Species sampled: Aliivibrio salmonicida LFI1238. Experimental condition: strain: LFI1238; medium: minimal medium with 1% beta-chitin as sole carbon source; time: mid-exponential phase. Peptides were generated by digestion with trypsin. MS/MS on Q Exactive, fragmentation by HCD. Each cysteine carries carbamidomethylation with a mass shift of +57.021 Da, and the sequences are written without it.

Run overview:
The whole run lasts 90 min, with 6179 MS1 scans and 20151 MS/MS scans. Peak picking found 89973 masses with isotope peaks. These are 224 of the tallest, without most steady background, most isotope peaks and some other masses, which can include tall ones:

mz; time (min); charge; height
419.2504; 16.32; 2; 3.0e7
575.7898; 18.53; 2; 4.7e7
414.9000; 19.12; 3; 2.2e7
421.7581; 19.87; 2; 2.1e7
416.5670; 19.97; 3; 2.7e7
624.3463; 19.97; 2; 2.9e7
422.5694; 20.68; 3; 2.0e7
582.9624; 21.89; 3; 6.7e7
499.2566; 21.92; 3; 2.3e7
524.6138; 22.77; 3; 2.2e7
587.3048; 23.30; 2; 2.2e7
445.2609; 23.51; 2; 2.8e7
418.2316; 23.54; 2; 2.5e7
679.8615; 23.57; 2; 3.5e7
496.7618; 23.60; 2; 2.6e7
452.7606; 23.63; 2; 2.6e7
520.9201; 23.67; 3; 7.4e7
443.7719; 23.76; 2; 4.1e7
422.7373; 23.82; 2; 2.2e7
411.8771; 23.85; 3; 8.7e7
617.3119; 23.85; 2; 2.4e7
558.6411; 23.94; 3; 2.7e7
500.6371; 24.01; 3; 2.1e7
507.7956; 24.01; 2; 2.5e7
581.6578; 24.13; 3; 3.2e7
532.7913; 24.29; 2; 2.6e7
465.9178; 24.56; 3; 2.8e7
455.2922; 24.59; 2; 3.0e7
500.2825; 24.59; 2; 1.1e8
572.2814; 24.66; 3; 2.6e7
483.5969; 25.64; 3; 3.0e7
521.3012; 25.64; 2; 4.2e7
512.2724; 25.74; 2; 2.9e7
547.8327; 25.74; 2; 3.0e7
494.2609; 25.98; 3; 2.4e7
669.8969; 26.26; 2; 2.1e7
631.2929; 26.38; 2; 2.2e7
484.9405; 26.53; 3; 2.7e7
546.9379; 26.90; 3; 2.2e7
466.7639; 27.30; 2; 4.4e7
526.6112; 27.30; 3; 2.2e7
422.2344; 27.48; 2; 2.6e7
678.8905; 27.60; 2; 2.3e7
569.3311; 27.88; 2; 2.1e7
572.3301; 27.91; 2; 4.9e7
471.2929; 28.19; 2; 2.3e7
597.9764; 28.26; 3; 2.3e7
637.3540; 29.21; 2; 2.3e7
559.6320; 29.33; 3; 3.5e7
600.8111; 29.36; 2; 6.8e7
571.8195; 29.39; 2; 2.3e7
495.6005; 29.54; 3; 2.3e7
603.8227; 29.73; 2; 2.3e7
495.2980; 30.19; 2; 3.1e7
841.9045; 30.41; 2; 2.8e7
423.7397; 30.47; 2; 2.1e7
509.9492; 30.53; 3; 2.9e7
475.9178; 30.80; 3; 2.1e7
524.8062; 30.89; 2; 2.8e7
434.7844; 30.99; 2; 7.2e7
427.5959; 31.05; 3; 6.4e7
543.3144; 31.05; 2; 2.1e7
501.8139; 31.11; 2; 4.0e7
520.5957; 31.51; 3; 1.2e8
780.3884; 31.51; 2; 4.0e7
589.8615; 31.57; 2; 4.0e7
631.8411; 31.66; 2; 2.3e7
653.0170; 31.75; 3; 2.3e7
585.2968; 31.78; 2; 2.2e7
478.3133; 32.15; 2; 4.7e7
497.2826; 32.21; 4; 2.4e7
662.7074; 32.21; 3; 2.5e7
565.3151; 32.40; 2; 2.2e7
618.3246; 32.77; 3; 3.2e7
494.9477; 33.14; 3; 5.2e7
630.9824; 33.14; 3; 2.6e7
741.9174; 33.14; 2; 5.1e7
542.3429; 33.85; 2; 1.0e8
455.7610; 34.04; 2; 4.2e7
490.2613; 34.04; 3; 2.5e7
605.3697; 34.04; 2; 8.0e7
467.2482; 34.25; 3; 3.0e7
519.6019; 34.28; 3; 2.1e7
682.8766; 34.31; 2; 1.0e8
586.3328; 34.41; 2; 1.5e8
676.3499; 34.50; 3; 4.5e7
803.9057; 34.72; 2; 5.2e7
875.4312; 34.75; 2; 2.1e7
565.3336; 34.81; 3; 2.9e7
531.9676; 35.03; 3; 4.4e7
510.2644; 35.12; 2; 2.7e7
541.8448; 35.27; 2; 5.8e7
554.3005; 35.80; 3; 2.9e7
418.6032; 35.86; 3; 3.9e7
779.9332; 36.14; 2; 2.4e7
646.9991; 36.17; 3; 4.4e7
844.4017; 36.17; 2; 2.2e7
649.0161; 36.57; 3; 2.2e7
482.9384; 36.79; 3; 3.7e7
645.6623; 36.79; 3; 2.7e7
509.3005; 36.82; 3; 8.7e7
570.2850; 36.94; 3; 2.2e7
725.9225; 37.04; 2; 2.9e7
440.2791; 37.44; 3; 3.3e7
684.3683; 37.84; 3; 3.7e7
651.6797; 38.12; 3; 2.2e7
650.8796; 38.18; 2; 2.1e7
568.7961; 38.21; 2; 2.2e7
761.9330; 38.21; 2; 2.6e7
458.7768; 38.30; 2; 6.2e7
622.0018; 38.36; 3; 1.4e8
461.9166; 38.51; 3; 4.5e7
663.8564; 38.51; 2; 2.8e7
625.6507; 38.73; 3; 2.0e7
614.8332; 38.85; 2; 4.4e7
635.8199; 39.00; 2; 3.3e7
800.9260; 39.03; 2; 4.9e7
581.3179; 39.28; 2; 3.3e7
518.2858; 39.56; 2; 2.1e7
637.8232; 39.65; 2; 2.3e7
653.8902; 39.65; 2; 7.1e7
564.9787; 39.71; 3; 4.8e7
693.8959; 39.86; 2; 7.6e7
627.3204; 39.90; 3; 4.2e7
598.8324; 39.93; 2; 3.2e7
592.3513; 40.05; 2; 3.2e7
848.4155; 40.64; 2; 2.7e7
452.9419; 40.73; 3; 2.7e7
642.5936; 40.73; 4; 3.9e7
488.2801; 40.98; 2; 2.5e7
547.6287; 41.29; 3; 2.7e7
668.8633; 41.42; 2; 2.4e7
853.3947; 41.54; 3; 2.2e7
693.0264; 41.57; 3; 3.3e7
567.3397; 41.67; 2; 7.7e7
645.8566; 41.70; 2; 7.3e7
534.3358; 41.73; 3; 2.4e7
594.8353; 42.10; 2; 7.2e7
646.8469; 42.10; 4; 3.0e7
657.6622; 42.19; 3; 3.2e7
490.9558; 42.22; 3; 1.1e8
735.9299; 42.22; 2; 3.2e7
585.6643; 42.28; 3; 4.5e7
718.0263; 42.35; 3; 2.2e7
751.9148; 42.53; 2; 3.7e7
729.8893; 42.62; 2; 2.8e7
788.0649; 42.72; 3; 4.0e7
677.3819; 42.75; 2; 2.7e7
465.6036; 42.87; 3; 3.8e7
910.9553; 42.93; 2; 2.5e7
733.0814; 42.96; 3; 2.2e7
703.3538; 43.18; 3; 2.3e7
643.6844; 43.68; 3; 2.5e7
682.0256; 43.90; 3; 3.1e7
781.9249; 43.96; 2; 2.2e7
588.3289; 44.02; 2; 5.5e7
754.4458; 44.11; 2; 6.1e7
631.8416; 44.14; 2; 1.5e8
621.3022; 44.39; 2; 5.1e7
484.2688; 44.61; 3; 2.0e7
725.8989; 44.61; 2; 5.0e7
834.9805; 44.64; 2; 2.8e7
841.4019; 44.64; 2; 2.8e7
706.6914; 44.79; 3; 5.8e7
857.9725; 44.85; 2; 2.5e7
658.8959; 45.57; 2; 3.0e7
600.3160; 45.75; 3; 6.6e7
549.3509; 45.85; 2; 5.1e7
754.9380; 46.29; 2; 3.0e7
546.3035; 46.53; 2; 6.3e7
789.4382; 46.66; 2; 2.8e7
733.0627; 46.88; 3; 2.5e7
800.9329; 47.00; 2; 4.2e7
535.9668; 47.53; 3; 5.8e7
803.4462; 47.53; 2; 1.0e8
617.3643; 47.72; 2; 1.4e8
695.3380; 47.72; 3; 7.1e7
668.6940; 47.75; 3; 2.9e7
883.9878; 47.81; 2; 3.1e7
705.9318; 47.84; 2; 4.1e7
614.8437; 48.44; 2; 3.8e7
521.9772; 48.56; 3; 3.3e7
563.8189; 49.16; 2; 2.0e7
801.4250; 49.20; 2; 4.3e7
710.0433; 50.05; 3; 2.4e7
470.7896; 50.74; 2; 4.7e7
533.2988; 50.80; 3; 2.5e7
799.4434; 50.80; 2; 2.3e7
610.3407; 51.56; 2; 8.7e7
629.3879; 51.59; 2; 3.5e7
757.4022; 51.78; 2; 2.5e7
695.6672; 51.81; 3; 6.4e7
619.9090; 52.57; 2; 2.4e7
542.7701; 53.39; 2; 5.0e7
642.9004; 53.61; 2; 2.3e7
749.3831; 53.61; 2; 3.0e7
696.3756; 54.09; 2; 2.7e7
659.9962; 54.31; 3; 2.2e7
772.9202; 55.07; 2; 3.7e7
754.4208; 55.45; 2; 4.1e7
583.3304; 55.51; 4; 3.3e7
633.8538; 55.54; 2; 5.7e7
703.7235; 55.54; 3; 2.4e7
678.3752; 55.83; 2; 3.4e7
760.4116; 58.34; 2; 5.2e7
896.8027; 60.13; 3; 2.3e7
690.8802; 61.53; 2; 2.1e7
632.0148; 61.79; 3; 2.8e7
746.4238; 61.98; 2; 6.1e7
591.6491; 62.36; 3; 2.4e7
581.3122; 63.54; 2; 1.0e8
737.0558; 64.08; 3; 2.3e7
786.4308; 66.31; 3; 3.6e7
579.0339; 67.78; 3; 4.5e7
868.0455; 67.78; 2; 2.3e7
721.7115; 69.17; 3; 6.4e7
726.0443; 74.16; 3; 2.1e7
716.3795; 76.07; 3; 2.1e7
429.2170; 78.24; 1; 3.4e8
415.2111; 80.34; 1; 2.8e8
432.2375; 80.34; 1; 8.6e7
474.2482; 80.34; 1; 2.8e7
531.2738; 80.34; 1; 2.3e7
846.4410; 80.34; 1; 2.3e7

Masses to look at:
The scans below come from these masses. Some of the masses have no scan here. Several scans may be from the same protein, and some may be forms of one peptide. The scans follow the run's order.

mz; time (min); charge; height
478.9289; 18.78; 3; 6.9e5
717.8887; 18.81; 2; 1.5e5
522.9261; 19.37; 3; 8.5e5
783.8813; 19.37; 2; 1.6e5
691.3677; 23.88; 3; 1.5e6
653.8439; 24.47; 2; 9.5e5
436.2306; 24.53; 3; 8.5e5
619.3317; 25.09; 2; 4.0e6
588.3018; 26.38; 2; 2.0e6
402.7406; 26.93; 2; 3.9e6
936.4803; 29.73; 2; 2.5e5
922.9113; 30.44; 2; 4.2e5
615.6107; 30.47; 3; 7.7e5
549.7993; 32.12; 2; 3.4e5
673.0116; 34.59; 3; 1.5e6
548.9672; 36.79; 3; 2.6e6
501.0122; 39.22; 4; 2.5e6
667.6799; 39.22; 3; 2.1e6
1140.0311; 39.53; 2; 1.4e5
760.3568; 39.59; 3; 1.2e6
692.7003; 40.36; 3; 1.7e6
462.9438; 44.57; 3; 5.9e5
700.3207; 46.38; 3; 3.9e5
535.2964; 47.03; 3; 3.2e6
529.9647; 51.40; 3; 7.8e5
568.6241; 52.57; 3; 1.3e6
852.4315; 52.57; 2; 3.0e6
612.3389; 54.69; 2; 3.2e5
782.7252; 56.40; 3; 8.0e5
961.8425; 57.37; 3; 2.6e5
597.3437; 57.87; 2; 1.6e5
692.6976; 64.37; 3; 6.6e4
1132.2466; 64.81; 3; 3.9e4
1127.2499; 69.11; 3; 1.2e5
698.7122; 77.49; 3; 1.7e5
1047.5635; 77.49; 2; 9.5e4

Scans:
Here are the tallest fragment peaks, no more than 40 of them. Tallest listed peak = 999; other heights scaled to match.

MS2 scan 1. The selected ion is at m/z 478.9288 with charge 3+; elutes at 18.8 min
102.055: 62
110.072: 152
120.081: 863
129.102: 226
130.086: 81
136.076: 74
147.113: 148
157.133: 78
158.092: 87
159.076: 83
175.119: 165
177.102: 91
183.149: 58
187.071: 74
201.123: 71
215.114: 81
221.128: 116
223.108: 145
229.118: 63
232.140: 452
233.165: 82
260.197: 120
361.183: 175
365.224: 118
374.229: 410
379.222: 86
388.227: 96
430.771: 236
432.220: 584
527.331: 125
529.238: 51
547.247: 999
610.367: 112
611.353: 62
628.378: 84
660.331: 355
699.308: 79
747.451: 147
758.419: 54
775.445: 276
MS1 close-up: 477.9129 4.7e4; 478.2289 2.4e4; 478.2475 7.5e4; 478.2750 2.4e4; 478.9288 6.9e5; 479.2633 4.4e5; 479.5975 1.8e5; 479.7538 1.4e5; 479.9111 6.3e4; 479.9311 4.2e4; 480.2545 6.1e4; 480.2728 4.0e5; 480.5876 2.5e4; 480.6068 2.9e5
Labelled peaks: 175.119 y1, 232.140 y2, 361.183 y3, 432.220 y4, 547.247 y5, 660.331 y6, 527.331 b4, 628.378 b5, 775.445 b6, 388.227 b6++, 158.092 y1-NH3, 215.114 y2-NH3, 529.238 y5-H2O, 610.367 b5-H2O, 611.353 b5-NH3, 758.419 b6-NH3, 379.222 b6-H2O++, 747.451 a6, 159.076 DA-CO internal, 187.071 DA internal, 201.123 LD-CO internal, 229.118 LD internal, 102.055 imm. E, 120.081 imm. F
Peptide call: KRLETFLDAEGR
Confidence in the match: 99%
Source protein: Acetyl-coenzyme A carboxylase carboxyl transferase subunit beta (accD, B6EIW7)

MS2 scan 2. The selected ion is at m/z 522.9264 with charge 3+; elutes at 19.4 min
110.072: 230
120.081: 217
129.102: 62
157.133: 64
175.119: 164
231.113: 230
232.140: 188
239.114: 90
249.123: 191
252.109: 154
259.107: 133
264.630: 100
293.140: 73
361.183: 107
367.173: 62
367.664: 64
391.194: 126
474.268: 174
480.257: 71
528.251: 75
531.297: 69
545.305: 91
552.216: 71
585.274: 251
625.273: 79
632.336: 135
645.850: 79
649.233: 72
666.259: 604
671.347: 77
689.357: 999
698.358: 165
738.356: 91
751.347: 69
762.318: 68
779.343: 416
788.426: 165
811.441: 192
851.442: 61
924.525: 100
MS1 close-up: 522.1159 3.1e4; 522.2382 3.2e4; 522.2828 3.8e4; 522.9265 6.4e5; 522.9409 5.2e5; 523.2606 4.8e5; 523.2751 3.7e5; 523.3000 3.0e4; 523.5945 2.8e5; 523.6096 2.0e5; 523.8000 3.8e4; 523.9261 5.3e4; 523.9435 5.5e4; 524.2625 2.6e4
Labelled peaks: 175.119 y1, 232.140 y2, 361.183 y3, 474.268 y4, 545.305 y5, 632.336 y6, 689.357 y7, 788.426 y8, 252.109 b2, 552.216 b6, 666.259 b7, 779.343 b8, 671.347 y7-H2O, 649.233 b7-NH3, 762.318 b8-NH3, 751.347 a8, 110.072 imm. H
Peptide call: NHGEGGNLVGSALEGR
Confidence in the match: 99%
Source protein: Orotate phosphoribosyltransferase (pyrE, B6EPQ7)
Likely interfering peptide: EFGATHIIIGHSER [z=3] - 391.194 y3, 528.251 y4, 585.274 y5, 698.358 y6, 811.441 y7, 924.525 y8

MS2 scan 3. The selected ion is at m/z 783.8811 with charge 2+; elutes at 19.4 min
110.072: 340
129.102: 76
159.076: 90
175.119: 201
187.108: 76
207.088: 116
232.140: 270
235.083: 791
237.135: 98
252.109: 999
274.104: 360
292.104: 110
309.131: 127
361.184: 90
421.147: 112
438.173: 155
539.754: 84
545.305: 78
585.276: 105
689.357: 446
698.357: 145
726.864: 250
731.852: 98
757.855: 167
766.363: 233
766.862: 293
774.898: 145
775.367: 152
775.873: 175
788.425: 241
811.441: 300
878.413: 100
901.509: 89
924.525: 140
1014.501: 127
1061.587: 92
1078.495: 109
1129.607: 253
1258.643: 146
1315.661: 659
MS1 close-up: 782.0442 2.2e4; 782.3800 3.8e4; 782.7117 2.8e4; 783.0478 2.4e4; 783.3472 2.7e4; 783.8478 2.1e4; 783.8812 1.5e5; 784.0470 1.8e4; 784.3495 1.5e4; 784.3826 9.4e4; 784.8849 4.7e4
The same neutral mass as scan 2, at another charge and at about the same time. Shared peaks include scan 2's b2, y1, y2, y3, y5, y7 and y8.
Labelled peaks: 175.119 y1, 232.140 y2, 361.184 y3, 545.305 y5, 689.357 y7, 788.425 y8, 901.509 y9, 1129.607 y12, 1258.643 y13, 1315.661 y14, 726.864 y15++, 252.109 b2, 309.131 b3, 438.173 b4, 878.413 b9, 235.083 b2-NH3, 292.104 b3-NH3, 421.147 b4-NH3, 775.367 parent-NH3++, 159.076 SA internal, 110.072 imm. H, 775.873 parent-NH3++ M+1
Peptide call: NHGEGGNLVGSALEGR
Confidence in the match: 90%
Source protein: Orotate phosphoribosyltransferase (pyrE, B6EPQ7)
Likely interfering peptide: EFGATHIIIGHSER [z=2] - 585.276 y5, 698.357 y6, 811.441 y7, 924.525 y8, 1061.587 y9

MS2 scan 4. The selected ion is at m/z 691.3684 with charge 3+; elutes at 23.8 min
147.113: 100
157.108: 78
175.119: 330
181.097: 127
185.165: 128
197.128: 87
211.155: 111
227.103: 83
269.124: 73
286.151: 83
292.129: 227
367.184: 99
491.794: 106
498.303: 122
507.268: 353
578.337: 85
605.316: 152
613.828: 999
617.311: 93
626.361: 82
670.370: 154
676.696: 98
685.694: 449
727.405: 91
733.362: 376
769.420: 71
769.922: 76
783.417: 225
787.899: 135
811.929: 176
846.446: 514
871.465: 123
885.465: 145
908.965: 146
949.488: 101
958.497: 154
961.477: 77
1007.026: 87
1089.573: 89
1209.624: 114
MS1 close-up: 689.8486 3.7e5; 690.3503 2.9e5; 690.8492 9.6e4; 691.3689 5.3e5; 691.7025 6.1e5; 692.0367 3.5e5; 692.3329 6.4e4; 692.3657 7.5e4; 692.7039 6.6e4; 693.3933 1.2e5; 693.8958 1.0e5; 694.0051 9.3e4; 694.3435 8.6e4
Labelled peaks: 175.119 y1, 507.268 y4, 733.362 y6, 367.184 y6++, 846.446 y7, 961.477 y8, 787.899 y13++, 908.965 y15++, 958.497 y16++, 498.303 b4, 626.361 b5, 727.405 b6, 491.794 b8++, 613.828 b10++, 670.370 b11++, 783.417 b13++, 811.929 b14++, 885.465 b15++, 949.488 b16++, 157.108 y1-H2O, 286.151 y2-NH3, 1209.624 b10-NH3, 605.316 b10-NH3++, 685.694 parent-NH3+++, 227.103 PE internal
Peptide call: RVIEQTVREDLPEGFQR
Confidence in the match: 99%
Source protein: Acetyl-coenzyme A carboxylase carboxyl transferase subunit beta (accD, B6EIW7)

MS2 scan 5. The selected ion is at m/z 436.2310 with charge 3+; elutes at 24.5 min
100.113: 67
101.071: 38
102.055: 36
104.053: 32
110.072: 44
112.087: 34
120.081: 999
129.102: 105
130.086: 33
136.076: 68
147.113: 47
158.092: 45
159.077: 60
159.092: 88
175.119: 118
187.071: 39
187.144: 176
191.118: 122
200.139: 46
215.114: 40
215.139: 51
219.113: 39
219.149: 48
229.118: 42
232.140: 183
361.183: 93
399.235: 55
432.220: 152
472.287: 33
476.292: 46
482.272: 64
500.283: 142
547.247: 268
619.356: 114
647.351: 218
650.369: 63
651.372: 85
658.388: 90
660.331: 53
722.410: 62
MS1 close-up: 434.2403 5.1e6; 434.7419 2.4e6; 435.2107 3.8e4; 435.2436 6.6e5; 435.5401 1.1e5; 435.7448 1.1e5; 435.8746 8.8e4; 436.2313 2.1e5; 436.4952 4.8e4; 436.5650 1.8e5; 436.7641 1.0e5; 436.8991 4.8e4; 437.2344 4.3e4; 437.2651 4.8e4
Compared with scan 1, the neutral mass is about 128.09 Da lighter. Recurring here: that scan's y1, y2, y3, y4, y5 and y6. Moved by the same mass: scan 1's b4 to 399.235 (b3 here), b5 to 500.283 (b4 here), b6 to 647.351 (b5 here).
Labelled peaks: 175.119 y1, 232.140 y2, 361.183 y3, 432.220 y4, 547.247 y5, 660.331 y6, 399.235 b3, 500.283 b4, 647.351 b5, 158.092 y1-NH3, 215.114 y2-NH3, 191.118 b3-H2O++, 482.272 b4-H2O, 472.287 a4, 619.356 a5, 159.077 DA-CO internal, 187.071 DA internal, 229.118 LD internal, 102.055 imm. E, 112.087 imm. R-NH3, 120.081 imm. F
Peptide call: RLETFLDAEGR
Confidence in the match: 99%
Source protein: Acetyl-coenzyme A carboxylase carboxyl transferase subunit beta (accD, B6EIW7)

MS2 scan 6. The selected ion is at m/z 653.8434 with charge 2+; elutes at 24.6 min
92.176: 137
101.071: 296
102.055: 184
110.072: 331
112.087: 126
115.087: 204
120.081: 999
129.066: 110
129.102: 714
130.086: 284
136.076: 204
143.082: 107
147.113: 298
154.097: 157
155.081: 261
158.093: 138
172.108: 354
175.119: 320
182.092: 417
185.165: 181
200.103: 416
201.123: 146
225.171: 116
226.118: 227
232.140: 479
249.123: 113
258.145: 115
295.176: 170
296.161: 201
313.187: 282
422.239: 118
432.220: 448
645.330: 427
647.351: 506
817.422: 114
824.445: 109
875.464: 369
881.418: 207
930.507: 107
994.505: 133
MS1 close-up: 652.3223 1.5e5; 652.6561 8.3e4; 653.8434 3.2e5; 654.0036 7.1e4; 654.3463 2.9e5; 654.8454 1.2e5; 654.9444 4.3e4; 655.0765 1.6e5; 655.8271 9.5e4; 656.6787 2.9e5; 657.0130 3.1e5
Labelled peaks: 147.113 y1, 422.239 y3, 647.351 y5, 881.418 y7, 994.505 y8, 200.103 b2, 313.187 b3, 129.102 y1-H2O, 130.086 y1-NH3, 258.145 y2-NH3, 817.422 y7-CH4SO, 930.507 y8-CH4SO, 182.092 b2-H2O, 295.176 b3-H2O, 296.161 b3-NH3, 101.071 a1, 172.108 a2, 645.330 parent-NH3++, 201.123 LS internal, 226.118 PQ internal, 120.081 imm. F
Peptide call: QAILSM(+15.99)PQFQK
Confidence in the match: 90%
Source protein: Periplasmic chaperone PpiD (VSAL_I0823, B6EHK8)

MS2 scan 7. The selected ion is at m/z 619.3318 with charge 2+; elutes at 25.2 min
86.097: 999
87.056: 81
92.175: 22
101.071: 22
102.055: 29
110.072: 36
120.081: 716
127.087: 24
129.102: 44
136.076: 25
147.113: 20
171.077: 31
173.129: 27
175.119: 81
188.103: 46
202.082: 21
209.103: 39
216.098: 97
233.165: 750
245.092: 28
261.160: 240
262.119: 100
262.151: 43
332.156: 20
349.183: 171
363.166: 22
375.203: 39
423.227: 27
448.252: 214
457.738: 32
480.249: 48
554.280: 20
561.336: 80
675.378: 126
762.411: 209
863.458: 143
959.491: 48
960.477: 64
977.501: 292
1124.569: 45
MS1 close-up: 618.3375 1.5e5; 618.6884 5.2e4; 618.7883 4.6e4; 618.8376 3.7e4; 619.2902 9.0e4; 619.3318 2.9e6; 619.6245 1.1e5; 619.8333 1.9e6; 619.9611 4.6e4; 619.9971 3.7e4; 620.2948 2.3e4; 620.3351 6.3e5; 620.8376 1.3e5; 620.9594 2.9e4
Labelled peaks: 175.119 y1, 262.151 y2, 349.183 y3, 448.252 y4, 561.336 y5, 675.378 y6, 762.411 y7, 863.458 y8, 977.501 y9, 1124.569 y10, 261.160 b2, 375.203 b3, 332.156 y3-NH3, 423.227 y8-H2O++, 960.477 y9-NH3, 480.249 y9-H2O++, 554.280 y10-NH3++, 959.491 b9-NH3, 233.165 a2, 188.103 NT-CO internal, 202.082 SN internal, 216.098 NT internal, 262.119 FN internal, 363.166 FNT internal, 86.097 imm. L/I, 87.056 imm. N, 120.081 imm. F
Peptide call: IFNTSNIVSSR
Confidence in the match: 99%
Source protein: Acetyl-coenzyme A carboxylase carboxyl transferase subunit beta (accD, B6EIW7)

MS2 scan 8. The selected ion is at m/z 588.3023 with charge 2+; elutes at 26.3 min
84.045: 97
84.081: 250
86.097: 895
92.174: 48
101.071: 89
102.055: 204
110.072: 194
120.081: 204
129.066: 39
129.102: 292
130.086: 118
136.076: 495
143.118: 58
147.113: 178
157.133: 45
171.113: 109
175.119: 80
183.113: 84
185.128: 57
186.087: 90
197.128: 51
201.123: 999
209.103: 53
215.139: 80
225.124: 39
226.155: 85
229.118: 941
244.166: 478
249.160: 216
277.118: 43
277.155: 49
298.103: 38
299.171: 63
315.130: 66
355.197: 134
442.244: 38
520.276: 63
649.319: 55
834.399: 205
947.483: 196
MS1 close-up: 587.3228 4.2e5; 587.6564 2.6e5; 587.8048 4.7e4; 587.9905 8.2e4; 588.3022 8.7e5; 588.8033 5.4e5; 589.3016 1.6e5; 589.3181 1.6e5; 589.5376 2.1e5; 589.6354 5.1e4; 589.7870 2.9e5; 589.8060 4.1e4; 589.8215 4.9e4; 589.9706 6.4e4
Labelled peaks: 147.113 y1, 244.166 y2, 520.276 y4, 649.319 y5, 834.399 y7, 947.483 y8, 229.118 b2, 129.102 y1-H2O, 130.086 y1-NH3, 226.155 y2-H2O, 355.197 y3-H2O, 201.123 a2, 143.118 LG-CO internal, 171.113 LG internal, 186.087 GQ internal, 277.118 EF internal, 299.171 LGQ internal, 315.130 GQE internal, 84.045 imm. E-H2O, 84.081 imm. K-NH3, 86.097 imm. L/I, 101.071 imm. Q, 102.055 imm. E, 120.081 imm. F
Peptide call: VELGQEFEPK
Confidence in the match: 99%
Source protein: Acetyl-coenzyme A carboxylase carboxyl transferase subunit beta (accD, B6EIW7)

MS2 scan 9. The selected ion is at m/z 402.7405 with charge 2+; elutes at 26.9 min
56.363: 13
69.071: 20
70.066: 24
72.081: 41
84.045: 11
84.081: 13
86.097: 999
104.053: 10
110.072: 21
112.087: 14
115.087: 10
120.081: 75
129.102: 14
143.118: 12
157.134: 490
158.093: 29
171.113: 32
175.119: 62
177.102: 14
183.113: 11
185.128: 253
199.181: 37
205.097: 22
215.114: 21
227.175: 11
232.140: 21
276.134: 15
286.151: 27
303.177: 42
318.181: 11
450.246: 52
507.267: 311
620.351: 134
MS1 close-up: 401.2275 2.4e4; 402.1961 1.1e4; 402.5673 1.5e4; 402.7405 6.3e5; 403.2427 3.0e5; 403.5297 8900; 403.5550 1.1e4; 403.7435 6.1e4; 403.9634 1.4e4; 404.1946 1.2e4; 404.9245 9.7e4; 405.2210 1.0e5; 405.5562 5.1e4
Labelled peaks: 175.119 y1, 232.140 y2, 303.177 y3, 450.246 y4, 507.267 y5, 620.351 y6, 185.128 b2, 158.093 y1-NH3, 215.114 y2-NH3, 286.151 y3-NH3, 157.134 a2, 143.118 IG-CO internal, 171.113 IG internal, 177.102 GF-CO internal, 199.181 LI-CO internal, 205.097 GF internal, 227.175 LI internal, 276.134 GFA internal, 318.181 IGF internal, 86.097 imm. L/I, 112.087 imm. R-NH3, 120.081 imm. F
Peptide call: ALIGFAGR
Confidence in the match: 99%
Source protein: Acetyl-coenzyme A carboxylase carboxyl transferase subunit beta (accD, B6EIW7)

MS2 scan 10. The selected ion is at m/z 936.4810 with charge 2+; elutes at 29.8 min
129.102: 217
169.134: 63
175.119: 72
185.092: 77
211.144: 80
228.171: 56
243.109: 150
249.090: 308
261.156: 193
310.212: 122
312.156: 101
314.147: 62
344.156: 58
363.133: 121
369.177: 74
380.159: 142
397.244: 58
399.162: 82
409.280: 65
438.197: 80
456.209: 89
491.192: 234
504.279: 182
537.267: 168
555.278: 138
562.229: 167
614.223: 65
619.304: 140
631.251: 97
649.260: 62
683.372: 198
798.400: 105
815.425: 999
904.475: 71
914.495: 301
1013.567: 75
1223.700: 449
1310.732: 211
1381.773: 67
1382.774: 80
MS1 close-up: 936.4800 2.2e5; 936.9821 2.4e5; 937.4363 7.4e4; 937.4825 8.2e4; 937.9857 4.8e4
Labelled peaks: 261.156 y2, 504.279 y5, 619.304 y6, 815.425 y8, 914.495 y9, 1013.567 y10, 1223.700 y12, 1310.732 y13, 1381.773 y14, 249.090 b2, 363.133 b3, 491.192 b4, 562.229 b5, 649.260 b6, 798.400 y8-NH3, 185.092 b2-CH4SO, 631.251 b6-H2O, 904.475 parent-CH4SO++, 211.144 PL internal, 228.171 VK internal, 243.109 NQ internal, 310.212 PLV internal, 312.156 PVD internal, 314.147 NQA internal, 344.156 TNQ internal, 369.177 PVDG internal, 397.244 SPLV internal, 409.280 PLVV internal, 456.209 PVDGS internal, 555.278 PVDGSV internal, 1382.774 y14 M+1
Peptide call: M(+15.99)TNQASPLVVPVDGSVKN
Confidence in the match: 99%
Source protein: Acetyl-coenzyme A carboxylase carboxyl transferase subunit beta (accD, B6EIW7)

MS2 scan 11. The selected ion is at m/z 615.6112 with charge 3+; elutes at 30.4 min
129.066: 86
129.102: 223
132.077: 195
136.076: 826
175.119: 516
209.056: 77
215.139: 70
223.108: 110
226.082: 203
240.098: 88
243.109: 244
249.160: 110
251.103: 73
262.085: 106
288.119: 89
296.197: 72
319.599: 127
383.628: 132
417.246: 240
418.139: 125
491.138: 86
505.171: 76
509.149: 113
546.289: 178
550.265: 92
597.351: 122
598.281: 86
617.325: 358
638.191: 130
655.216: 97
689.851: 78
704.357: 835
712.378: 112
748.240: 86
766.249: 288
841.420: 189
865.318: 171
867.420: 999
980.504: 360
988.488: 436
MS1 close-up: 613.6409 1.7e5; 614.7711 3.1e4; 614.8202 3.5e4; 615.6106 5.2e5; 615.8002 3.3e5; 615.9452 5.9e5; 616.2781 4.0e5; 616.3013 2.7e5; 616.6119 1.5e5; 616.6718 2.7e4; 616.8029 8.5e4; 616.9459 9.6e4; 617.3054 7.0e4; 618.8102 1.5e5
Labelled peaks: 175.119 y1, 417.246 y3, 546.289 y4, 617.325 y5, 704.357 y6, 867.420 y7, 980.504 y8, 262.085 b2, 509.149 b4, 638.191 b5, 766.249 b6, 865.318 b7, 491.138 b4-H2O, 748.240 b6-H2O, 223.108 YS-CO internal, 251.103 YS internal, 288.119 SAE internal, 418.139 CEQ internal, 505.171 SCEQ internal, 136.076 imm. Y
Peptide call: CTSCEQVLYSAELER
Confidence in the match: 99%
Source protein: Acetyl-coenzyme A carboxylase carboxyl transferase subunit beta (accD, B6EIW7)

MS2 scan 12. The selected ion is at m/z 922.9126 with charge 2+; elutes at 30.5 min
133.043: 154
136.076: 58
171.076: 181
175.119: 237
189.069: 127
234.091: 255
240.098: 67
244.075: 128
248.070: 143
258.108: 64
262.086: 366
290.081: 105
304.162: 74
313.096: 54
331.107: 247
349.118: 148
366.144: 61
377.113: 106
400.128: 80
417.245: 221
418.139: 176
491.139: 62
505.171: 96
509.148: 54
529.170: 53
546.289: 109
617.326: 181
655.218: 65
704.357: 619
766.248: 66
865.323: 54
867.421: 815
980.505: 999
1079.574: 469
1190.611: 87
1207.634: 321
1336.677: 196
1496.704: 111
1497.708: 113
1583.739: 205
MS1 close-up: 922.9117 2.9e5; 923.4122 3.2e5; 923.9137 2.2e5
Same neutral mass as scan 11, at another charge and at about the same time. Recurring here: scan 11's b7, y1, y3, y4, y5, y6, y7 and y8.
Labelled peaks: 175.119 y1, 304.162 y2, 417.245 y3, 546.289 y4, 617.326 y5, 704.357 y6, 867.421 y7, 980.505 y8, 1079.574 y9, 1207.634 y10, 1336.677 y11, 1496.704 y12, 1583.739 y13, 262.086 b2, 349.118 b3, 509.148 b4, 766.248 b6, 865.323 b7, 1190.611 y10-NH3, 244.075 b2-H2O, 331.107 b3-H2O, 491.139 b4-H2O, 133.043 a1, 234.091 a2, 240.098 EQ-H2O internal, 248.070 SC internal, 258.108 EQ internal, 290.081 CE internal, 377.113 SCE internal, 400.128 CEQ-H2O internal, 418.139 CEQ internal, 505.171 SCEQ internal, 136.076 imm. Y, 1497.708 y12 M+1
Peptide call: CTSCEQVLYSAELER
Confidence in the match: 99%
Source protein: Acetyl-coenzyme A carboxylase carboxyl transferase subunit beta (accD, B6EIW7)

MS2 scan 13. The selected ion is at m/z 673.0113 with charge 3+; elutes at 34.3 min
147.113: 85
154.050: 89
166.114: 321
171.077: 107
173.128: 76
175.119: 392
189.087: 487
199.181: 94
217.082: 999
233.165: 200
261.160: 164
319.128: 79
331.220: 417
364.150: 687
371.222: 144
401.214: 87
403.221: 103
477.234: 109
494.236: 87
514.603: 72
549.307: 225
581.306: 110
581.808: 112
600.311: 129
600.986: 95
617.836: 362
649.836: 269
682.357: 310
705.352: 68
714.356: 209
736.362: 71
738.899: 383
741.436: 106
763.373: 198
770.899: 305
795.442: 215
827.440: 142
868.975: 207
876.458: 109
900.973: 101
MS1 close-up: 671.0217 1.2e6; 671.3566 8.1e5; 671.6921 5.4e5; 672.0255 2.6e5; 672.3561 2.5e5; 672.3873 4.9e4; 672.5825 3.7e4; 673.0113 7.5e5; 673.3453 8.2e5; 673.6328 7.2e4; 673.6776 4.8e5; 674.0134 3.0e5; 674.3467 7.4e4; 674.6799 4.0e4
Labelled peaks: 175.119 y1, 331.220 y2, 166.114 y2++, 403.221 y6++, 581.306 y10++, 649.836 y11++, 714.356 y12++, 770.899 y13++, 827.440 y14++, 900.973 y15++, 600.986 y15+++, 217.082 b2, 364.150 b3, 477.234 b4, 741.436 y6-CH4SO, 371.222 y6-CH4SO++, 549.307 y10-CH4SO++, 617.836 y11-CH4SO++, 682.357 y12-CH4SO++, 705.352 y12-H2O++, 738.899 y13-CH4SO++, 795.442 y14-CH4SO++, 868.975 y15-CH4SO++, 189.087 a2, 233.165 FL-CO internal, 261.160 FL internal, 581.808 y10++ M+1
Peptide call: SEFLLEHGAIDM(+15.99)IVDRR
Confidence in the match: 99%
Source protein: Acetyl-coenzyme A carboxylase carboxyl transferase subunit beta (accD, B6EIW7)

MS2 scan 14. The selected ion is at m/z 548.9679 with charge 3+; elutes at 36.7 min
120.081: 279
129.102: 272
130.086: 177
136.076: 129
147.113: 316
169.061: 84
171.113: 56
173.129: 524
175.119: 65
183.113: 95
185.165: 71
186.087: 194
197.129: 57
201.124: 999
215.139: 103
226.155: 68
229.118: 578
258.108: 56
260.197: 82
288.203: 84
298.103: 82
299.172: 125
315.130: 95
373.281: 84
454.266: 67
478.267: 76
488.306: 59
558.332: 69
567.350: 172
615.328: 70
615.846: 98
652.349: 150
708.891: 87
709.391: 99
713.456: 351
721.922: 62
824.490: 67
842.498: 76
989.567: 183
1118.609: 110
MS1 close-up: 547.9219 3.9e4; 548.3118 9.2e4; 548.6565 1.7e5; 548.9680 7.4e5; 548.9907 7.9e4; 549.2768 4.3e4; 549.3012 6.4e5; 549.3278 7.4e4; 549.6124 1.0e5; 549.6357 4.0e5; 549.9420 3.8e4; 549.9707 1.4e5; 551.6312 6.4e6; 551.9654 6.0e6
Against scan 8, the neutral mass is about 469.29 Da heavier. Shared peaks include that scan's b2 and y1. Shifted by that mass: that scan's y2 to 713.456 (y6 here), y4 to 989.567 (y8 here), y5 to 1118.609 (y9 here).
Labelled peaks: 147.113 y1, 260.197 y2, 373.281 y3, 488.306 y4, 713.456 y6, 842.498 y7, 989.567 y8, 1118.609 y9, 652.349 y11++, 708.891 y12++, 229.118 b2, 129.102 y1-H2O, 130.086 y1-NH3, 824.490 y7-H2O, 615.328 y10-NH3++, 201.124 a2, 171.113 LG internal, 186.087 GQ internal, 226.155 PK internal, 258.108 QE internal, 299.172 LGQ internal, 315.130 GQE internal, 454.266 PKDL internal, 567.350 PKDLL internal, 120.081 imm. F, 709.391 y12++ M+1
Peptide call: VELGQEFEPKDLLK
Confidence in the match: 99%
Source protein: Acetyl-coenzyme A carboxylase carboxyl transferase subunit beta (accD, B6EIW7)

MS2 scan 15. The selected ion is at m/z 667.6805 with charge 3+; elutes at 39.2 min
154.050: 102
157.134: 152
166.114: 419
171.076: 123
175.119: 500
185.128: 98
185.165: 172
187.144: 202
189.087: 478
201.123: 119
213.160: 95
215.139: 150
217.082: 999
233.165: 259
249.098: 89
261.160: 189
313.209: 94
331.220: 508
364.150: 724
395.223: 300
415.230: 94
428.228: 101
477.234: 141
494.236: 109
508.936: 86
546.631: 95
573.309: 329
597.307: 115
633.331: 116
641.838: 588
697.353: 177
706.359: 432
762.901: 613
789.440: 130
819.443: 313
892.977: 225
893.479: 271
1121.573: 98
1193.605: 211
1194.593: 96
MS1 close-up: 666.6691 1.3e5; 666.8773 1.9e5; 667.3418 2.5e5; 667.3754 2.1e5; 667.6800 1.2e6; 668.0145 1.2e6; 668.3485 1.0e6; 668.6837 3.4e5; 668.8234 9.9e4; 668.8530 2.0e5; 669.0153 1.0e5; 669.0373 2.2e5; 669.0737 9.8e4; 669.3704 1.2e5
Compared with scan 13, the neutral mass is about 15.99 Da lighter. Recurring here: scan 13's b2, b3, b4, y1, y2 and y2++. Moved by the same mass, divided by the ion's charge: that scan's y6++ to 395.223, y10++ to 573.309, y11++ to 641.838, y12++ to 706.359, y13++ to 762.901.
Labelled peaks: 175.119 y1, 331.220 y2, 166.114 y2++, 789.440 y6, 395.223 y6++, 573.309 y10++, 641.838 y11++, 706.359 y12++, 762.901 y13++, 819.443 y14++, 546.631 y14+++, 892.977 y15++, 217.082 b2, 364.150 b3, 477.234 b4, 313.209 y2-H2O, 697.353 y12-H2O++, 189.087 a2, 157.134 AI-CO internal, 185.128 AI internal, 185.165 IV-CO internal, 213.160 IV internal, 233.165 FL-CO internal, 261.160 FL internal, 893.479 y15++ M+1
Peptide call: SEFLLEHGAIDMIVDRR
Confidence in the match: 99%
Source protein: Acetyl-coenzyme A carboxylase carboxyl transferase subunit beta (accD, B6EIW7)

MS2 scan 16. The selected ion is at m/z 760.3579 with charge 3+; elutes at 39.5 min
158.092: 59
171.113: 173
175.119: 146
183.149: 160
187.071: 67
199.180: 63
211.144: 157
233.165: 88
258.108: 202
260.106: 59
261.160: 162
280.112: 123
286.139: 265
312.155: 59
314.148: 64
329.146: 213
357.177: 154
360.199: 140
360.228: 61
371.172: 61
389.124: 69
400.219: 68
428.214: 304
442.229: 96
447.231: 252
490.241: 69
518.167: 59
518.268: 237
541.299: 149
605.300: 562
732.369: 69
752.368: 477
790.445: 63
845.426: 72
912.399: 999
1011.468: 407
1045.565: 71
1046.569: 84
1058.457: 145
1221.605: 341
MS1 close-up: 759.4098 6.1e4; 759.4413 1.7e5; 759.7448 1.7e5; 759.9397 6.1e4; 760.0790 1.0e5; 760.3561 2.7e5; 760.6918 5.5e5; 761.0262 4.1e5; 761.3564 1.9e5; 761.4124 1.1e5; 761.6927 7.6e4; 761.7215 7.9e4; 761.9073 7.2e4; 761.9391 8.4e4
Labelled peaks: 175.119 y1, 360.199 y4, 447.231 y5, 518.268 y6, 605.300 y7, 752.368 y8, 912.399 y9, 1011.468 y10, 1221.605 y12, 171.113 b2, 286.139 b3, 357.177 b4, 428.214 b5, 541.299 b6, 1058.457 b10, 158.092 y1-NH3, 400.219 a5, 183.149 PL-CO internal, 187.071 DA internal, 211.144 PL internal, 258.108 DAA internal, 260.106 VC internal, 371.172 CPL internal, 389.124 NNC internal, 518.167 ENNC internal
Peptide call: AVDAAIENNCPLVCFSASGGAR
Confidence in the match: 99%
Source protein: Acetyl-coenzyme A carboxylase carboxyl transferase subunit beta (accD, B6EIW7)

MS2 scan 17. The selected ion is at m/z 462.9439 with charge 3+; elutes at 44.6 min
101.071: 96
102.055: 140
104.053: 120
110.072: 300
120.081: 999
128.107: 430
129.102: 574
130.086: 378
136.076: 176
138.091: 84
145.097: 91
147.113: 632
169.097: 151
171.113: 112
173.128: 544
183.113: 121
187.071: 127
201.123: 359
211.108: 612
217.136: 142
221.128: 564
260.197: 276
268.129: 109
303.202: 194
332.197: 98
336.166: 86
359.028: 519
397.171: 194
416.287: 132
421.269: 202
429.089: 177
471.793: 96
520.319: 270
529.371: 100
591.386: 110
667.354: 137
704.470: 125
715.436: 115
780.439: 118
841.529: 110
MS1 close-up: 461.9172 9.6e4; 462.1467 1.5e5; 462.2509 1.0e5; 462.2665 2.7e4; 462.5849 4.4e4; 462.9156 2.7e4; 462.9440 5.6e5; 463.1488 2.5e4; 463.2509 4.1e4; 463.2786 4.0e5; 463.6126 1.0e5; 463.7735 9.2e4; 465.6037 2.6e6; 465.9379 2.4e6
Labelled peaks: 147.113 y1, 260.197 y2, 591.386 y5, 704.470 y6, 841.529 y7, 421.269 y7++, 471.793 y8++, 520.319 y9++, 201.123 b2, 129.102 y1-H2O, 130.086 y1-NH3, 183.113 b2-H2O, 173.128 a2, 332.197 LFA internal, 336.166 PTH internal, 667.354 PTHLFA internal, 110.072 imm. H, 120.081 imm. F
Peptide call: VTFPTHLFAILK
Confidence in the match: 99%
Source protein: Exported NAD-or NADP-dependent oxidoreductase (VSAL_I0805, B6EHJ0)

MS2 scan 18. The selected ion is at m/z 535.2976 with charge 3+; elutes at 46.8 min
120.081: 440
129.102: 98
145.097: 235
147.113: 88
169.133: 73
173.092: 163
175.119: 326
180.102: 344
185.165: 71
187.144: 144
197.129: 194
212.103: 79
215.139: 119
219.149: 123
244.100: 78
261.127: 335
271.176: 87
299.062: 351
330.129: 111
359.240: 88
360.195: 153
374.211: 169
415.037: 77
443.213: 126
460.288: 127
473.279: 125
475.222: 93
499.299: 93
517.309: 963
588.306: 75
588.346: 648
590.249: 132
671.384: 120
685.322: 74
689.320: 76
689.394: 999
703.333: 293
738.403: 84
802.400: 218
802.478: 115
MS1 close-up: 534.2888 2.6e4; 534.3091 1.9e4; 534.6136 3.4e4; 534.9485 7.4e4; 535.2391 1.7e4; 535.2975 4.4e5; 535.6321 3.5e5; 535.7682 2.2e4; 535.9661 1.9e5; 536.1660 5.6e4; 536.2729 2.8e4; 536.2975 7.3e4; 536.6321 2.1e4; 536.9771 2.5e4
Labelled peaks: 175.119 y1, 359.240 y3, 460.288 y4, 517.309 y5, 588.346 y6, 689.394 y7, 802.478 y8, 261.127 b2, 374.211 b3, 473.279 b4, 588.306 b5, 703.333 b6, 802.400 b7, 271.176 y2-NH3, 499.299 y5-H2O, 671.384 y7-H2O, 197.129 b2-CH4SO, 685.322 b6-H2O, 738.403 b7-CH4SO, 145.097 TA-CO internal, 173.092 TA internal, 187.144 IT-CO internal, 215.139 IT internal, 330.129 VDD internal, 360.195 M(+15.99)LV internal, 443.213 LVDD internal, 475.222 M(+15.99)LVD internal
Peptide call: IM(+15.99)LVDDVITAGTAIR
Confidence in the match: 99%
Source protein: Orotate phosphoribosyltransferase (pyrE, B6EPQ7)

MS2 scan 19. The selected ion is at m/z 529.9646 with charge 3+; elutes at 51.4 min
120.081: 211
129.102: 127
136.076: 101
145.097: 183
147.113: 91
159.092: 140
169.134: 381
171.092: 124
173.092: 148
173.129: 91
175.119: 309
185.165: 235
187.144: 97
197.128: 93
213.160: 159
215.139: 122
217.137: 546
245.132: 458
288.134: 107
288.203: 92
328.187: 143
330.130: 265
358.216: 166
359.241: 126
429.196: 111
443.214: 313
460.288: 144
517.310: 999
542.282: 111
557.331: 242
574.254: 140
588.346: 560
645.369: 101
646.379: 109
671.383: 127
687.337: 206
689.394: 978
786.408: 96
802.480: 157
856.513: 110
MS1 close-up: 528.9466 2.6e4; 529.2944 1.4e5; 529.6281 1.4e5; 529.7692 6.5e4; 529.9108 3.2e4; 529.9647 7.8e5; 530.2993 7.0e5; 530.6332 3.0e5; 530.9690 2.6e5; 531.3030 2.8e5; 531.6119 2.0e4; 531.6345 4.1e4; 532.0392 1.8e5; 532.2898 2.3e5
Relative to scan 18, the neutral mass is about 16.00 Da lighter. Recurring here: that scan's y1, y3, y4, y5, y6, y7 and y8. Moved by the same mass: that scan's b2 to 245.132, b3 to 358.216, b6 to 687.337, b7 to 786.408.
Labelled peaks: 175.119 y1, 288.203 y2, 359.241 y3, 460.288 y4, 517.310 y5, 588.346 y6, 689.394 y7, 802.480 y8, 245.132 b2, 358.216 b3, 687.337 b6, 786.408 b7, 671.383 y7-H2O, 217.137 a2, 145.097 TA-CO internal, 173.092 TA internal, 185.165 LV-CO internal, 187.144 IT-CO internal, 197.128 IT-H2O internal, 213.160 LV internal, 215.139 IT internal, 328.187 LVD internal, 330.130 VDD internal, 429.196 VDDV internal, 443.214 LVDD internal
Peptide call: IMLVDDVITAGTAIR
Confidence in the match: 99%
Source protein: Orotate phosphoribosyltransferase (pyrE, B6EPQ7)

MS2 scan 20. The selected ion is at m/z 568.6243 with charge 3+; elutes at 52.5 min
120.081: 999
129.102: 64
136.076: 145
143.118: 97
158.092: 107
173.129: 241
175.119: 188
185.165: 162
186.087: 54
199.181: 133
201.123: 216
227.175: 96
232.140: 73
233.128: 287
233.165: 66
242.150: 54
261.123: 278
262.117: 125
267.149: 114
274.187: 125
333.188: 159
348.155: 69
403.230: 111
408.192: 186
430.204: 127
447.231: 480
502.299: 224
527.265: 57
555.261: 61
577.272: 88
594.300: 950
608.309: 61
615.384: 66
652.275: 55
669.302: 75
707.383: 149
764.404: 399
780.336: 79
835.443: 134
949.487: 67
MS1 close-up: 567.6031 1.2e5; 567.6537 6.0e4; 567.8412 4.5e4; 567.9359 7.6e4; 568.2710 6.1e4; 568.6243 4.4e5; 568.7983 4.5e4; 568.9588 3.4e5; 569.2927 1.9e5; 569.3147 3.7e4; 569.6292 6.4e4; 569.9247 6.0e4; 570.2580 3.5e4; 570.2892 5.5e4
Labelled peaks: 175.119 y1, 232.140 y2, 333.188 y3, 447.231 y4, 594.300 y5, 707.383 y6, 764.404 y7, 835.443 y8, 949.487 y9, 201.123 b2, 608.309 b5, 158.092 y1-NH3, 430.204 y4-NH3, 577.272 y5-NH3, 173.129 a2, 186.087 NA internal, 233.128 PY-CO internal, 242.150 AGL internal, 261.123 PY internal, 262.117 FN internal, 348.155 SPY internal, 408.192 PYF internal, 555.261 PYFF internal, 669.302 PYFFN internal, 120.081 imm. F, 136.076 imm. Y
Peptide call: ISPYFFNAGLFNTGR
Confidence in the match: 99%
Source protein: Orotate phosphoribosyltransferase (pyrE, B6EPQ7)

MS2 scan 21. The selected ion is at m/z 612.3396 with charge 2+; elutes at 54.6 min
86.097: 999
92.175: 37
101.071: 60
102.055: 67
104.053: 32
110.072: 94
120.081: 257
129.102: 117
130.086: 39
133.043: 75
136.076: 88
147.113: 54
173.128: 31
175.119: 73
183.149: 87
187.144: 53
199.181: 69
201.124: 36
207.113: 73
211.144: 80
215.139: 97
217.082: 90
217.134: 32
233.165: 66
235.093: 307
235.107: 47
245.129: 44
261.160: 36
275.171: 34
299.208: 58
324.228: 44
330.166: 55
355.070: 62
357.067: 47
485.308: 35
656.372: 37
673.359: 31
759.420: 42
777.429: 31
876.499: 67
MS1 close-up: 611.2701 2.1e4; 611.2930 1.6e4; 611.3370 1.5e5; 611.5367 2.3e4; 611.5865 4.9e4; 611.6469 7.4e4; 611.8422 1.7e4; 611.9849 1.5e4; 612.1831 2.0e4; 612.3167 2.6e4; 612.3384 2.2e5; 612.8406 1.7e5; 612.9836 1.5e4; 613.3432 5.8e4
Labelled peaks: 235.093 y2, 299.208 b3, 777.429 b7, 876.499 b8, 217.082 y2-H2O, 330.166 y3-H2O, 673.359 b6-NH3, 759.420 b7-H2O, 183.149 LP-CO internal, 187.144 LT-CO internal, 207.113 FS-CO internal, 211.144 LP internal, 215.139 LT internal, 217.134 PF-CO internal, 235.107 FS internal, 245.129 PF internal, 86.097 imm. L/I, 120.081 imm. F
Peptide call: KGLPFFSVLTD
Confidence in the match: 80%
Competing matches: something unlisted (20%)
Source protein: Acetyl-coenzyme A carboxylase carboxyl transferase subunit beta (accD, B6EIW7), if the peptide is right

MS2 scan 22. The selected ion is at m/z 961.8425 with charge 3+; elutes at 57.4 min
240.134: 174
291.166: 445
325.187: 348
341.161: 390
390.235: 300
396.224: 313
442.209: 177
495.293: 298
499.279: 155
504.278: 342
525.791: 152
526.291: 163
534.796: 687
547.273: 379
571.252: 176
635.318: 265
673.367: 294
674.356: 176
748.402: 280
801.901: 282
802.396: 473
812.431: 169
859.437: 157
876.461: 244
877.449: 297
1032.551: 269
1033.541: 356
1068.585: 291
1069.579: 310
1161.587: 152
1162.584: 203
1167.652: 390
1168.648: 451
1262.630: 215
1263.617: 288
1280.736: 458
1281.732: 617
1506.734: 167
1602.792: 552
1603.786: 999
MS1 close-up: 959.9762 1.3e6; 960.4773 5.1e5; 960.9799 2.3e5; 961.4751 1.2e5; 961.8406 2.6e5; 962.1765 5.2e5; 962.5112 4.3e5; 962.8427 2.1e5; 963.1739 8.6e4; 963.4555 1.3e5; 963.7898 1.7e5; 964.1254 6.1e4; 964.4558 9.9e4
Labelled peaks: 291.166 y3, 390.235 y4, 504.278 y5, 635.318 y6, 748.402 y7, 876.461 y8, 1032.551 y10, 1161.587 y11, 1262.630 y12, 1602.792 y15, 801.901 y15++, 673.367 b6, 499.279 b9++, 1068.585 b10, 534.796 b10++, 1167.652 b11, 1280.736 b12, 859.437 y8-NH3, 240.134 b2-NH3, 525.791 b10-H2O++, 325.187 PLN internal, 341.161 PGW internal, 396.224 PLNA internal, 442.209 PGWT internal, 495.293 PLNAV internal, 571.252 PGWTE internal, 526.291 b10-H2O++ M+1, 802.396 y15++ M+1, 1162.584 y11 M+1, 1168.648 b11 M+1, 1281.732 b12 M+1, 1603.786 y15 M+1
Peptide call: KQPATFPLNAVIPGWTEGVQLMNVGSK via the M+1 peak
Confidence in the match: 90%
Source protein: Peptidyl-prolyl cis-trans isomerase (fkpA, B6EPR0)

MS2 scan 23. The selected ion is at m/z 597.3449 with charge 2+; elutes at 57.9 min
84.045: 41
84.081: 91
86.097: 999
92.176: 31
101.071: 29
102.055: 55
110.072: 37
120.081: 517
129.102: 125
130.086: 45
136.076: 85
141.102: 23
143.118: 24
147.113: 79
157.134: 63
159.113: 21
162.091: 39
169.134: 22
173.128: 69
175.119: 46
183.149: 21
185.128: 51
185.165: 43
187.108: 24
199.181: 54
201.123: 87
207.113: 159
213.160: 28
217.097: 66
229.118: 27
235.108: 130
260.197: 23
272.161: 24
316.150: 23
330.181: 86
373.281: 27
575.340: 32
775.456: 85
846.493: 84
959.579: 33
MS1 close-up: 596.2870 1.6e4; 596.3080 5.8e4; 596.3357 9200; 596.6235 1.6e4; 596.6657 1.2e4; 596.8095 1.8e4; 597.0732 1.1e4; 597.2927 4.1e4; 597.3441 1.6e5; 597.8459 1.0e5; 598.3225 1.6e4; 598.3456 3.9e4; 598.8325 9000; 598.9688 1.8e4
Labelled peaks: 147.113 y1, 260.197 y2, 373.281 y3, 575.340 y5, 775.456 y7, 846.493 y8, 959.579 y9, 235.108 b2, 129.102 y1-H2O, 130.086 y1-NH3, 217.097 b2-H2O, 330.181 b3-H2O, 207.113 a2, 157.134 LA-CO internal, 173.128 SL-CO internal, 185.128 LA internal, 201.123 SL internal, 229.118 DL internal, 272.161 SLA internal, 316.150 LSD internal, 84.081 imm. K-NH3, 86.097 imm. L/I, 120.081 imm. F
Peptide call: FSLASLSDLLK
Confidence in the match: 99%
Source protein: protein-glutamate O-methyltransferase (cheR, B6EJG9)

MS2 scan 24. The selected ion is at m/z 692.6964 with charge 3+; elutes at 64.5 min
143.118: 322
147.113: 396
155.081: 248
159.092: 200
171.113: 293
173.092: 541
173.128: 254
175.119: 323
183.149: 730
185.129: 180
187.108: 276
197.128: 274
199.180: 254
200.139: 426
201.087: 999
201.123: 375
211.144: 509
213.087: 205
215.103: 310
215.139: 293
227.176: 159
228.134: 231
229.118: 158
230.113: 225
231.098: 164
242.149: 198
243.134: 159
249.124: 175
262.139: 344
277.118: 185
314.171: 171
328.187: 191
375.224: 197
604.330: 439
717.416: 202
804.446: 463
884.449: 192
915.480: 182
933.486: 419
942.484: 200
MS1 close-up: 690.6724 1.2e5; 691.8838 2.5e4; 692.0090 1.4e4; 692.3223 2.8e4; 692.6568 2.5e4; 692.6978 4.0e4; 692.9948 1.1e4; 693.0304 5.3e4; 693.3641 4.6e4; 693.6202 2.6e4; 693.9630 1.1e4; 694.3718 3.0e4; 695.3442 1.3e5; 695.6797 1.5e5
Labelled peaks: 147.113 y1, 262.139 y2, 375.224 y3, 604.330 y5, 717.416 y6, 804.446 y7, 933.486 y8, 201.087 b2, 314.171 b3, 915.480 y8-H2O, 173.092 a2
Peptide call: AELPIFETELESLTQLDK
Confidence in the match: 99%
Source protein: Fructosamine kinase (VSAL_I1385, B6EKI4)

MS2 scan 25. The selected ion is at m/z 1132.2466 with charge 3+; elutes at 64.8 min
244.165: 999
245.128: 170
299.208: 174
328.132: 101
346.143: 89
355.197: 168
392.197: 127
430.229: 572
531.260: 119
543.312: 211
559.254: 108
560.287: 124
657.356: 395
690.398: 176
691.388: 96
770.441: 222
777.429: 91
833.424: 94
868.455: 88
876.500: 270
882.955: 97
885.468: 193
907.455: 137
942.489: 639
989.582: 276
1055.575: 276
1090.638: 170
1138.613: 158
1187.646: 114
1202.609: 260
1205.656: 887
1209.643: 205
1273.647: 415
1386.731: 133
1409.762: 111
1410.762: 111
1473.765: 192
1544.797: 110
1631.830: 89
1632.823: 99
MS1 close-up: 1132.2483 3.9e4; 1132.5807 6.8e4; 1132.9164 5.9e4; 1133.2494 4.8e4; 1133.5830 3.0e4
Labelled peaks: 244.165 y2, 430.229 y4, 543.312 y5, 657.356 y6, 770.441 y7, 885.468 y8, 942.489 y9, 1055.575 y10, 1202.609 y11, 1273.647 y12, 1386.731 y13, 1473.765 y14, 1544.797 y15, 1631.830 y16, 299.208 b3, 690.398 b6, 777.429 b7, 876.500 b8, 989.582 b9, 1090.638 b10, 1205.656 b11, 355.197 y3-H2O, 1138.613 y11-CH4SO, 1209.643 y12-CH4SO, 1409.762 y14-CH4SO, 1187.646 b11-H2O, 245.128 PF internal, 328.132 PTM(+15.99)-H2O internal, 346.143 PTM(+15.99) internal, 392.197 PFF internal, 559.254 PTM(+15.99)GGV internal, 1410.762 y14-CH4SO M+1, 1632.823 y16 M+1
Peptide call: KGLPFFSVLTDPTM(+15.99)GGVSASLAM(+15.99)LGDINIGEPK
Confidence in the match: 99%
Source protein: Acetyl-coenzyme A carboxylase carboxyl transferase subunit beta (accD, B6EIW7)

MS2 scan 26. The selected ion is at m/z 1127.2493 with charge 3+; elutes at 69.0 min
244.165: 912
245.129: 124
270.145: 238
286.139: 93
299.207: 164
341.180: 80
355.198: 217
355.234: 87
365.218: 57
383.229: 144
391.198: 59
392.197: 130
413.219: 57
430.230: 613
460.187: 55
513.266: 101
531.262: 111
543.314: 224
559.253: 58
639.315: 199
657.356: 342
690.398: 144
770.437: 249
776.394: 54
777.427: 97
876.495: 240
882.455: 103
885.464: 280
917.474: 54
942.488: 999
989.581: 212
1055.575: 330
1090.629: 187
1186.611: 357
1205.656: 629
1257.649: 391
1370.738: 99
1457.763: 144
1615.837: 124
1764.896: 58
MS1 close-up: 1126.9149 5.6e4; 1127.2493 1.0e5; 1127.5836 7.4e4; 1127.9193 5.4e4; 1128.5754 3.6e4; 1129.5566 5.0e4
Labelled peaks: 244.165 y2, 430.230 y4, 543.314 y5, 657.356 y6, 770.437 y7, 885.464 y8, 942.488 y9, 1055.575 y10, 1186.611 y11, 1257.649 y12, 1370.738 y13, 1457.763 y14, 1615.837 y16, 299.207 b3, 690.398 b6, 777.427 b7, 876.495 b8, 989.581 b9, 1090.629 b10, 1205.656 b11, 882.455 b17++, 355.198 y3-H2O, 245.129 PF internal, 286.139 LGD internal, 392.197 PFF internal, 460.187 PTM(+15.99)GG internal, 559.253 PTM(+15.99)GGV internal
Peptide call: KGLPFFSVLTDPTM(+15.99)GGVSASLAMLGDINIGEPK via the M+1 peak
Confidence in the match: 99%
Source protein: Acetyl-coenzyme A carboxylase carboxyl transferase subunit beta (accD, B6EIW7)

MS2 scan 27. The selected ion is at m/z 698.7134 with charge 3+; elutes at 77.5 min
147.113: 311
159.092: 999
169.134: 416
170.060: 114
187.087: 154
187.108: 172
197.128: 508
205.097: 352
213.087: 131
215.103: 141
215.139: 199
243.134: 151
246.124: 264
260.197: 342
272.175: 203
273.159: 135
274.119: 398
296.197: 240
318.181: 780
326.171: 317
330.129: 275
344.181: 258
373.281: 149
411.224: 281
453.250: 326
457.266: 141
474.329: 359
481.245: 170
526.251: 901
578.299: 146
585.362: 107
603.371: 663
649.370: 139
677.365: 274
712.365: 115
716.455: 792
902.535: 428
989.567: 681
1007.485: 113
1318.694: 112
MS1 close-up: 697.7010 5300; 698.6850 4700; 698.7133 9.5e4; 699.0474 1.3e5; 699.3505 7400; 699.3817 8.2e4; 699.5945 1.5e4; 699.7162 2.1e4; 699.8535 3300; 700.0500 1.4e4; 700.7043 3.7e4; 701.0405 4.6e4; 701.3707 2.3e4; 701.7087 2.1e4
Labelled peaks: 147.113 y1, 260.197 y2, 373.281 y3, 474.329 y4, 603.371 y5, 716.455 y6, 902.535 y7, 989.567 y8, 1318.694 y11, 205.097 b2, 318.181 b3, 481.245 b4, 578.299 b5, 677.365 b6, 585.362 y5-H2O, 187.087 b2-H2O, 453.250 a4, 649.370 a6, 169.134 PV-CO internal, 187.108 VS internal, 197.128 PV internal, 215.103 VD internal, 215.139 TL internal, 243.134 IE internal, 246.124 SW-CO internal, 274.119 SW internal, 296.197 PVV internal, 326.171 IET-H2O internal, 330.129 VDD internal, 344.181 IET internal, 411.224 PVVD internal, 457.266 IETL internal, 526.251 PVVDD internal, 159.092 imm. W
Peptide call: FGLYPVVDDVSWIETLLK
Confidence in the match: 99%
Source protein: Thiamine-phosphate synthase (thiE, B6EGV2)

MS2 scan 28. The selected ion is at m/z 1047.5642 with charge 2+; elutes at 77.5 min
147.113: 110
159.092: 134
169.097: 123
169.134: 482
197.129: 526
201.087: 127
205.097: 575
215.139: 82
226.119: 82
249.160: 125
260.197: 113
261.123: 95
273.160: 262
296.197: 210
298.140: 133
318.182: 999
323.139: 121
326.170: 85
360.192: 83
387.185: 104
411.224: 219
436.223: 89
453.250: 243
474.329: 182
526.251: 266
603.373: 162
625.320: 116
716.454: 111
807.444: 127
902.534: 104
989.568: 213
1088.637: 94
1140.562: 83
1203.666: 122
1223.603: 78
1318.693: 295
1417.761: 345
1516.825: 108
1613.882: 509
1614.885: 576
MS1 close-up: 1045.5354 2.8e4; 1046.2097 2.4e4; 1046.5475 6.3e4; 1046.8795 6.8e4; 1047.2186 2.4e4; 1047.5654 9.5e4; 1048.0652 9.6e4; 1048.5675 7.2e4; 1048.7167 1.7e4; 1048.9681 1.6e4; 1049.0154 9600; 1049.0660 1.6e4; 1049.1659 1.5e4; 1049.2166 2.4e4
Same neutral mass as scan 27, at another charge and at about the same time. Recurring here: scan 27's y1, y2, y4, y5, y6, y7, y8 and y11.
Labelled peaks: 147.113 y1, 260.197 y2, 474.329 y4, 603.373 y5, 716.454 y6, 902.534 y7, 989.568 y8, 1088.637 y9, 1203.666 y10, 1318.693 y11, 1417.761 y12, 1516.825 y13, 1613.882 y14, 807.444 y14++, 205.097 b2, 318.182 b3, 169.134 PV-CO internal, 197.129 PV internal, 215.139 TL internal, 261.123 YP internal, 296.197 PVV internal, 360.192 YPV internal, 411.224 PVVD internal, 526.251 PVVDD internal, 625.320 PVVDDV internal, 159.092 imm. W, 1614.885 y14 M+1
Peptide call: FGLYPVVDDVSWIETLLK
Confidence in the match: 99%
Source protein: Thiamine-phosphate synthase (thiE, B6EGV2)

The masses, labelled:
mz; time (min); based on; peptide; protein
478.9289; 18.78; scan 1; KRLETFLDAEGR; accD
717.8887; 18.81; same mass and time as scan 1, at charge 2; KRLETFLDAEGR; accD
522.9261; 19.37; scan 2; NHGEGGNLVGSALEGR; pyrE
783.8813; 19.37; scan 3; NHGEGGNLVGSALEGR; pyrE
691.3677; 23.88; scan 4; RVIEQTVREDLPEGFQR; accD
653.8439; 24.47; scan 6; QAILSM(+15.99)PQFQK; Periplasmic chaperone PpiD (B6EHK8)
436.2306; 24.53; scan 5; RLETFLDAEGR; accD
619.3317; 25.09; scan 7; IFNTSNIVSSR; accD
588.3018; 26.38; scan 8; VELGQEFEPK; accD
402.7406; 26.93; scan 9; ALIGFAGR; accD
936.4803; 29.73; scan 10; M(+15.99)TNQASPLVVPVDGSVKN; accD
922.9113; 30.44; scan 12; CTSCEQVLYSAELER; accD
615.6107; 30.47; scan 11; CTSCEQVLYSAELER; accD
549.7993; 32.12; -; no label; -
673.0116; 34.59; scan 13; SEFLLEHGAIDM(+15.99)IVDRR; accD
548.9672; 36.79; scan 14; VELGQEFEPKDLLK; accD
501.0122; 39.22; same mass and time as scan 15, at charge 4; SEFLLEHGAIDMIVDRR; accD
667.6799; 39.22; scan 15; SEFLLEHGAIDMIVDRR; accD
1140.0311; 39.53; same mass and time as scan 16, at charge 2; AVDAAIENNCPLVCFSASGGAR; accD
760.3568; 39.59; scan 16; AVDAAIENNCPLVCFSASGGAR; accD
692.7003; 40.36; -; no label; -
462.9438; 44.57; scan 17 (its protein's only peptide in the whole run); VTFPTHLFAILK; Exported NAD-or NADP-dependent oxidoreductase (B6EHJ0) (rests on one peptide)
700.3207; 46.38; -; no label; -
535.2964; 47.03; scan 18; IM(+15.99)LVDDVITAGTAIR; pyrE
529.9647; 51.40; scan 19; IMLVDDVITAGTAIR; pyrE
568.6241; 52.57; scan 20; ISPYFFNAGLFNTGR; pyrE
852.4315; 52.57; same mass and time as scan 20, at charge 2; ISPYFFNAGLFNTGR; pyrE
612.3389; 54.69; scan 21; KGLPFFSVLTD (uncertain); accD, if the peptide is right
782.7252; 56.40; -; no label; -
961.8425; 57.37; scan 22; KQPATFPLNAVIPGWTEGVQLMNVGSK via the M+1 peak; fkpA
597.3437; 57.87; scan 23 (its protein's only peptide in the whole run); FSLASLSDLLK; cheR (rests on one peptide)
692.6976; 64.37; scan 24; AELPIFETELESLTQLDK; Fructosamine kinase (B6EKI4)
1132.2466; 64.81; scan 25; KGLPFFSVLTDPTM(+15.99)GGVSASLAM(+15.99)LGDINIGEPK; accD
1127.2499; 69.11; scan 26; KGLPFFSVLTDPTM(+15.99)GGVSASLAMLGDINIGEPK via the M+1 peak; accD
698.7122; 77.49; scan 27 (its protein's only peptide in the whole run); FGLYPVVDDVSWIETLLK; thiE (rests on one peptide)
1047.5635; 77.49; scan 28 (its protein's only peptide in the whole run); FGLYPVVDDVSWIETLLK; thiE (rests on one peptide)

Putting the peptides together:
- Scans 1, 4, 5, 7, 8, 9, 10, 11, 12, 13, 14, 15, 16, 25 and 26: 12 peptides of Acetyl-coenzyme A carboxylase carboxyl transferase subunit beta (accD, B6EIW7). These scans cover residues 7-17, 29-43, 61-86, 147-168, 192-266 and 279-296 of its 296 residues. Scan 21 may belong here too.
- Scans 2, 3, 18, 19 and 20: 3 peptides of Orotate phosphoribosyltransferase (pyrE, B6EPQ7). These scans cover residues 30-44 and 104-134 of its 169 residues.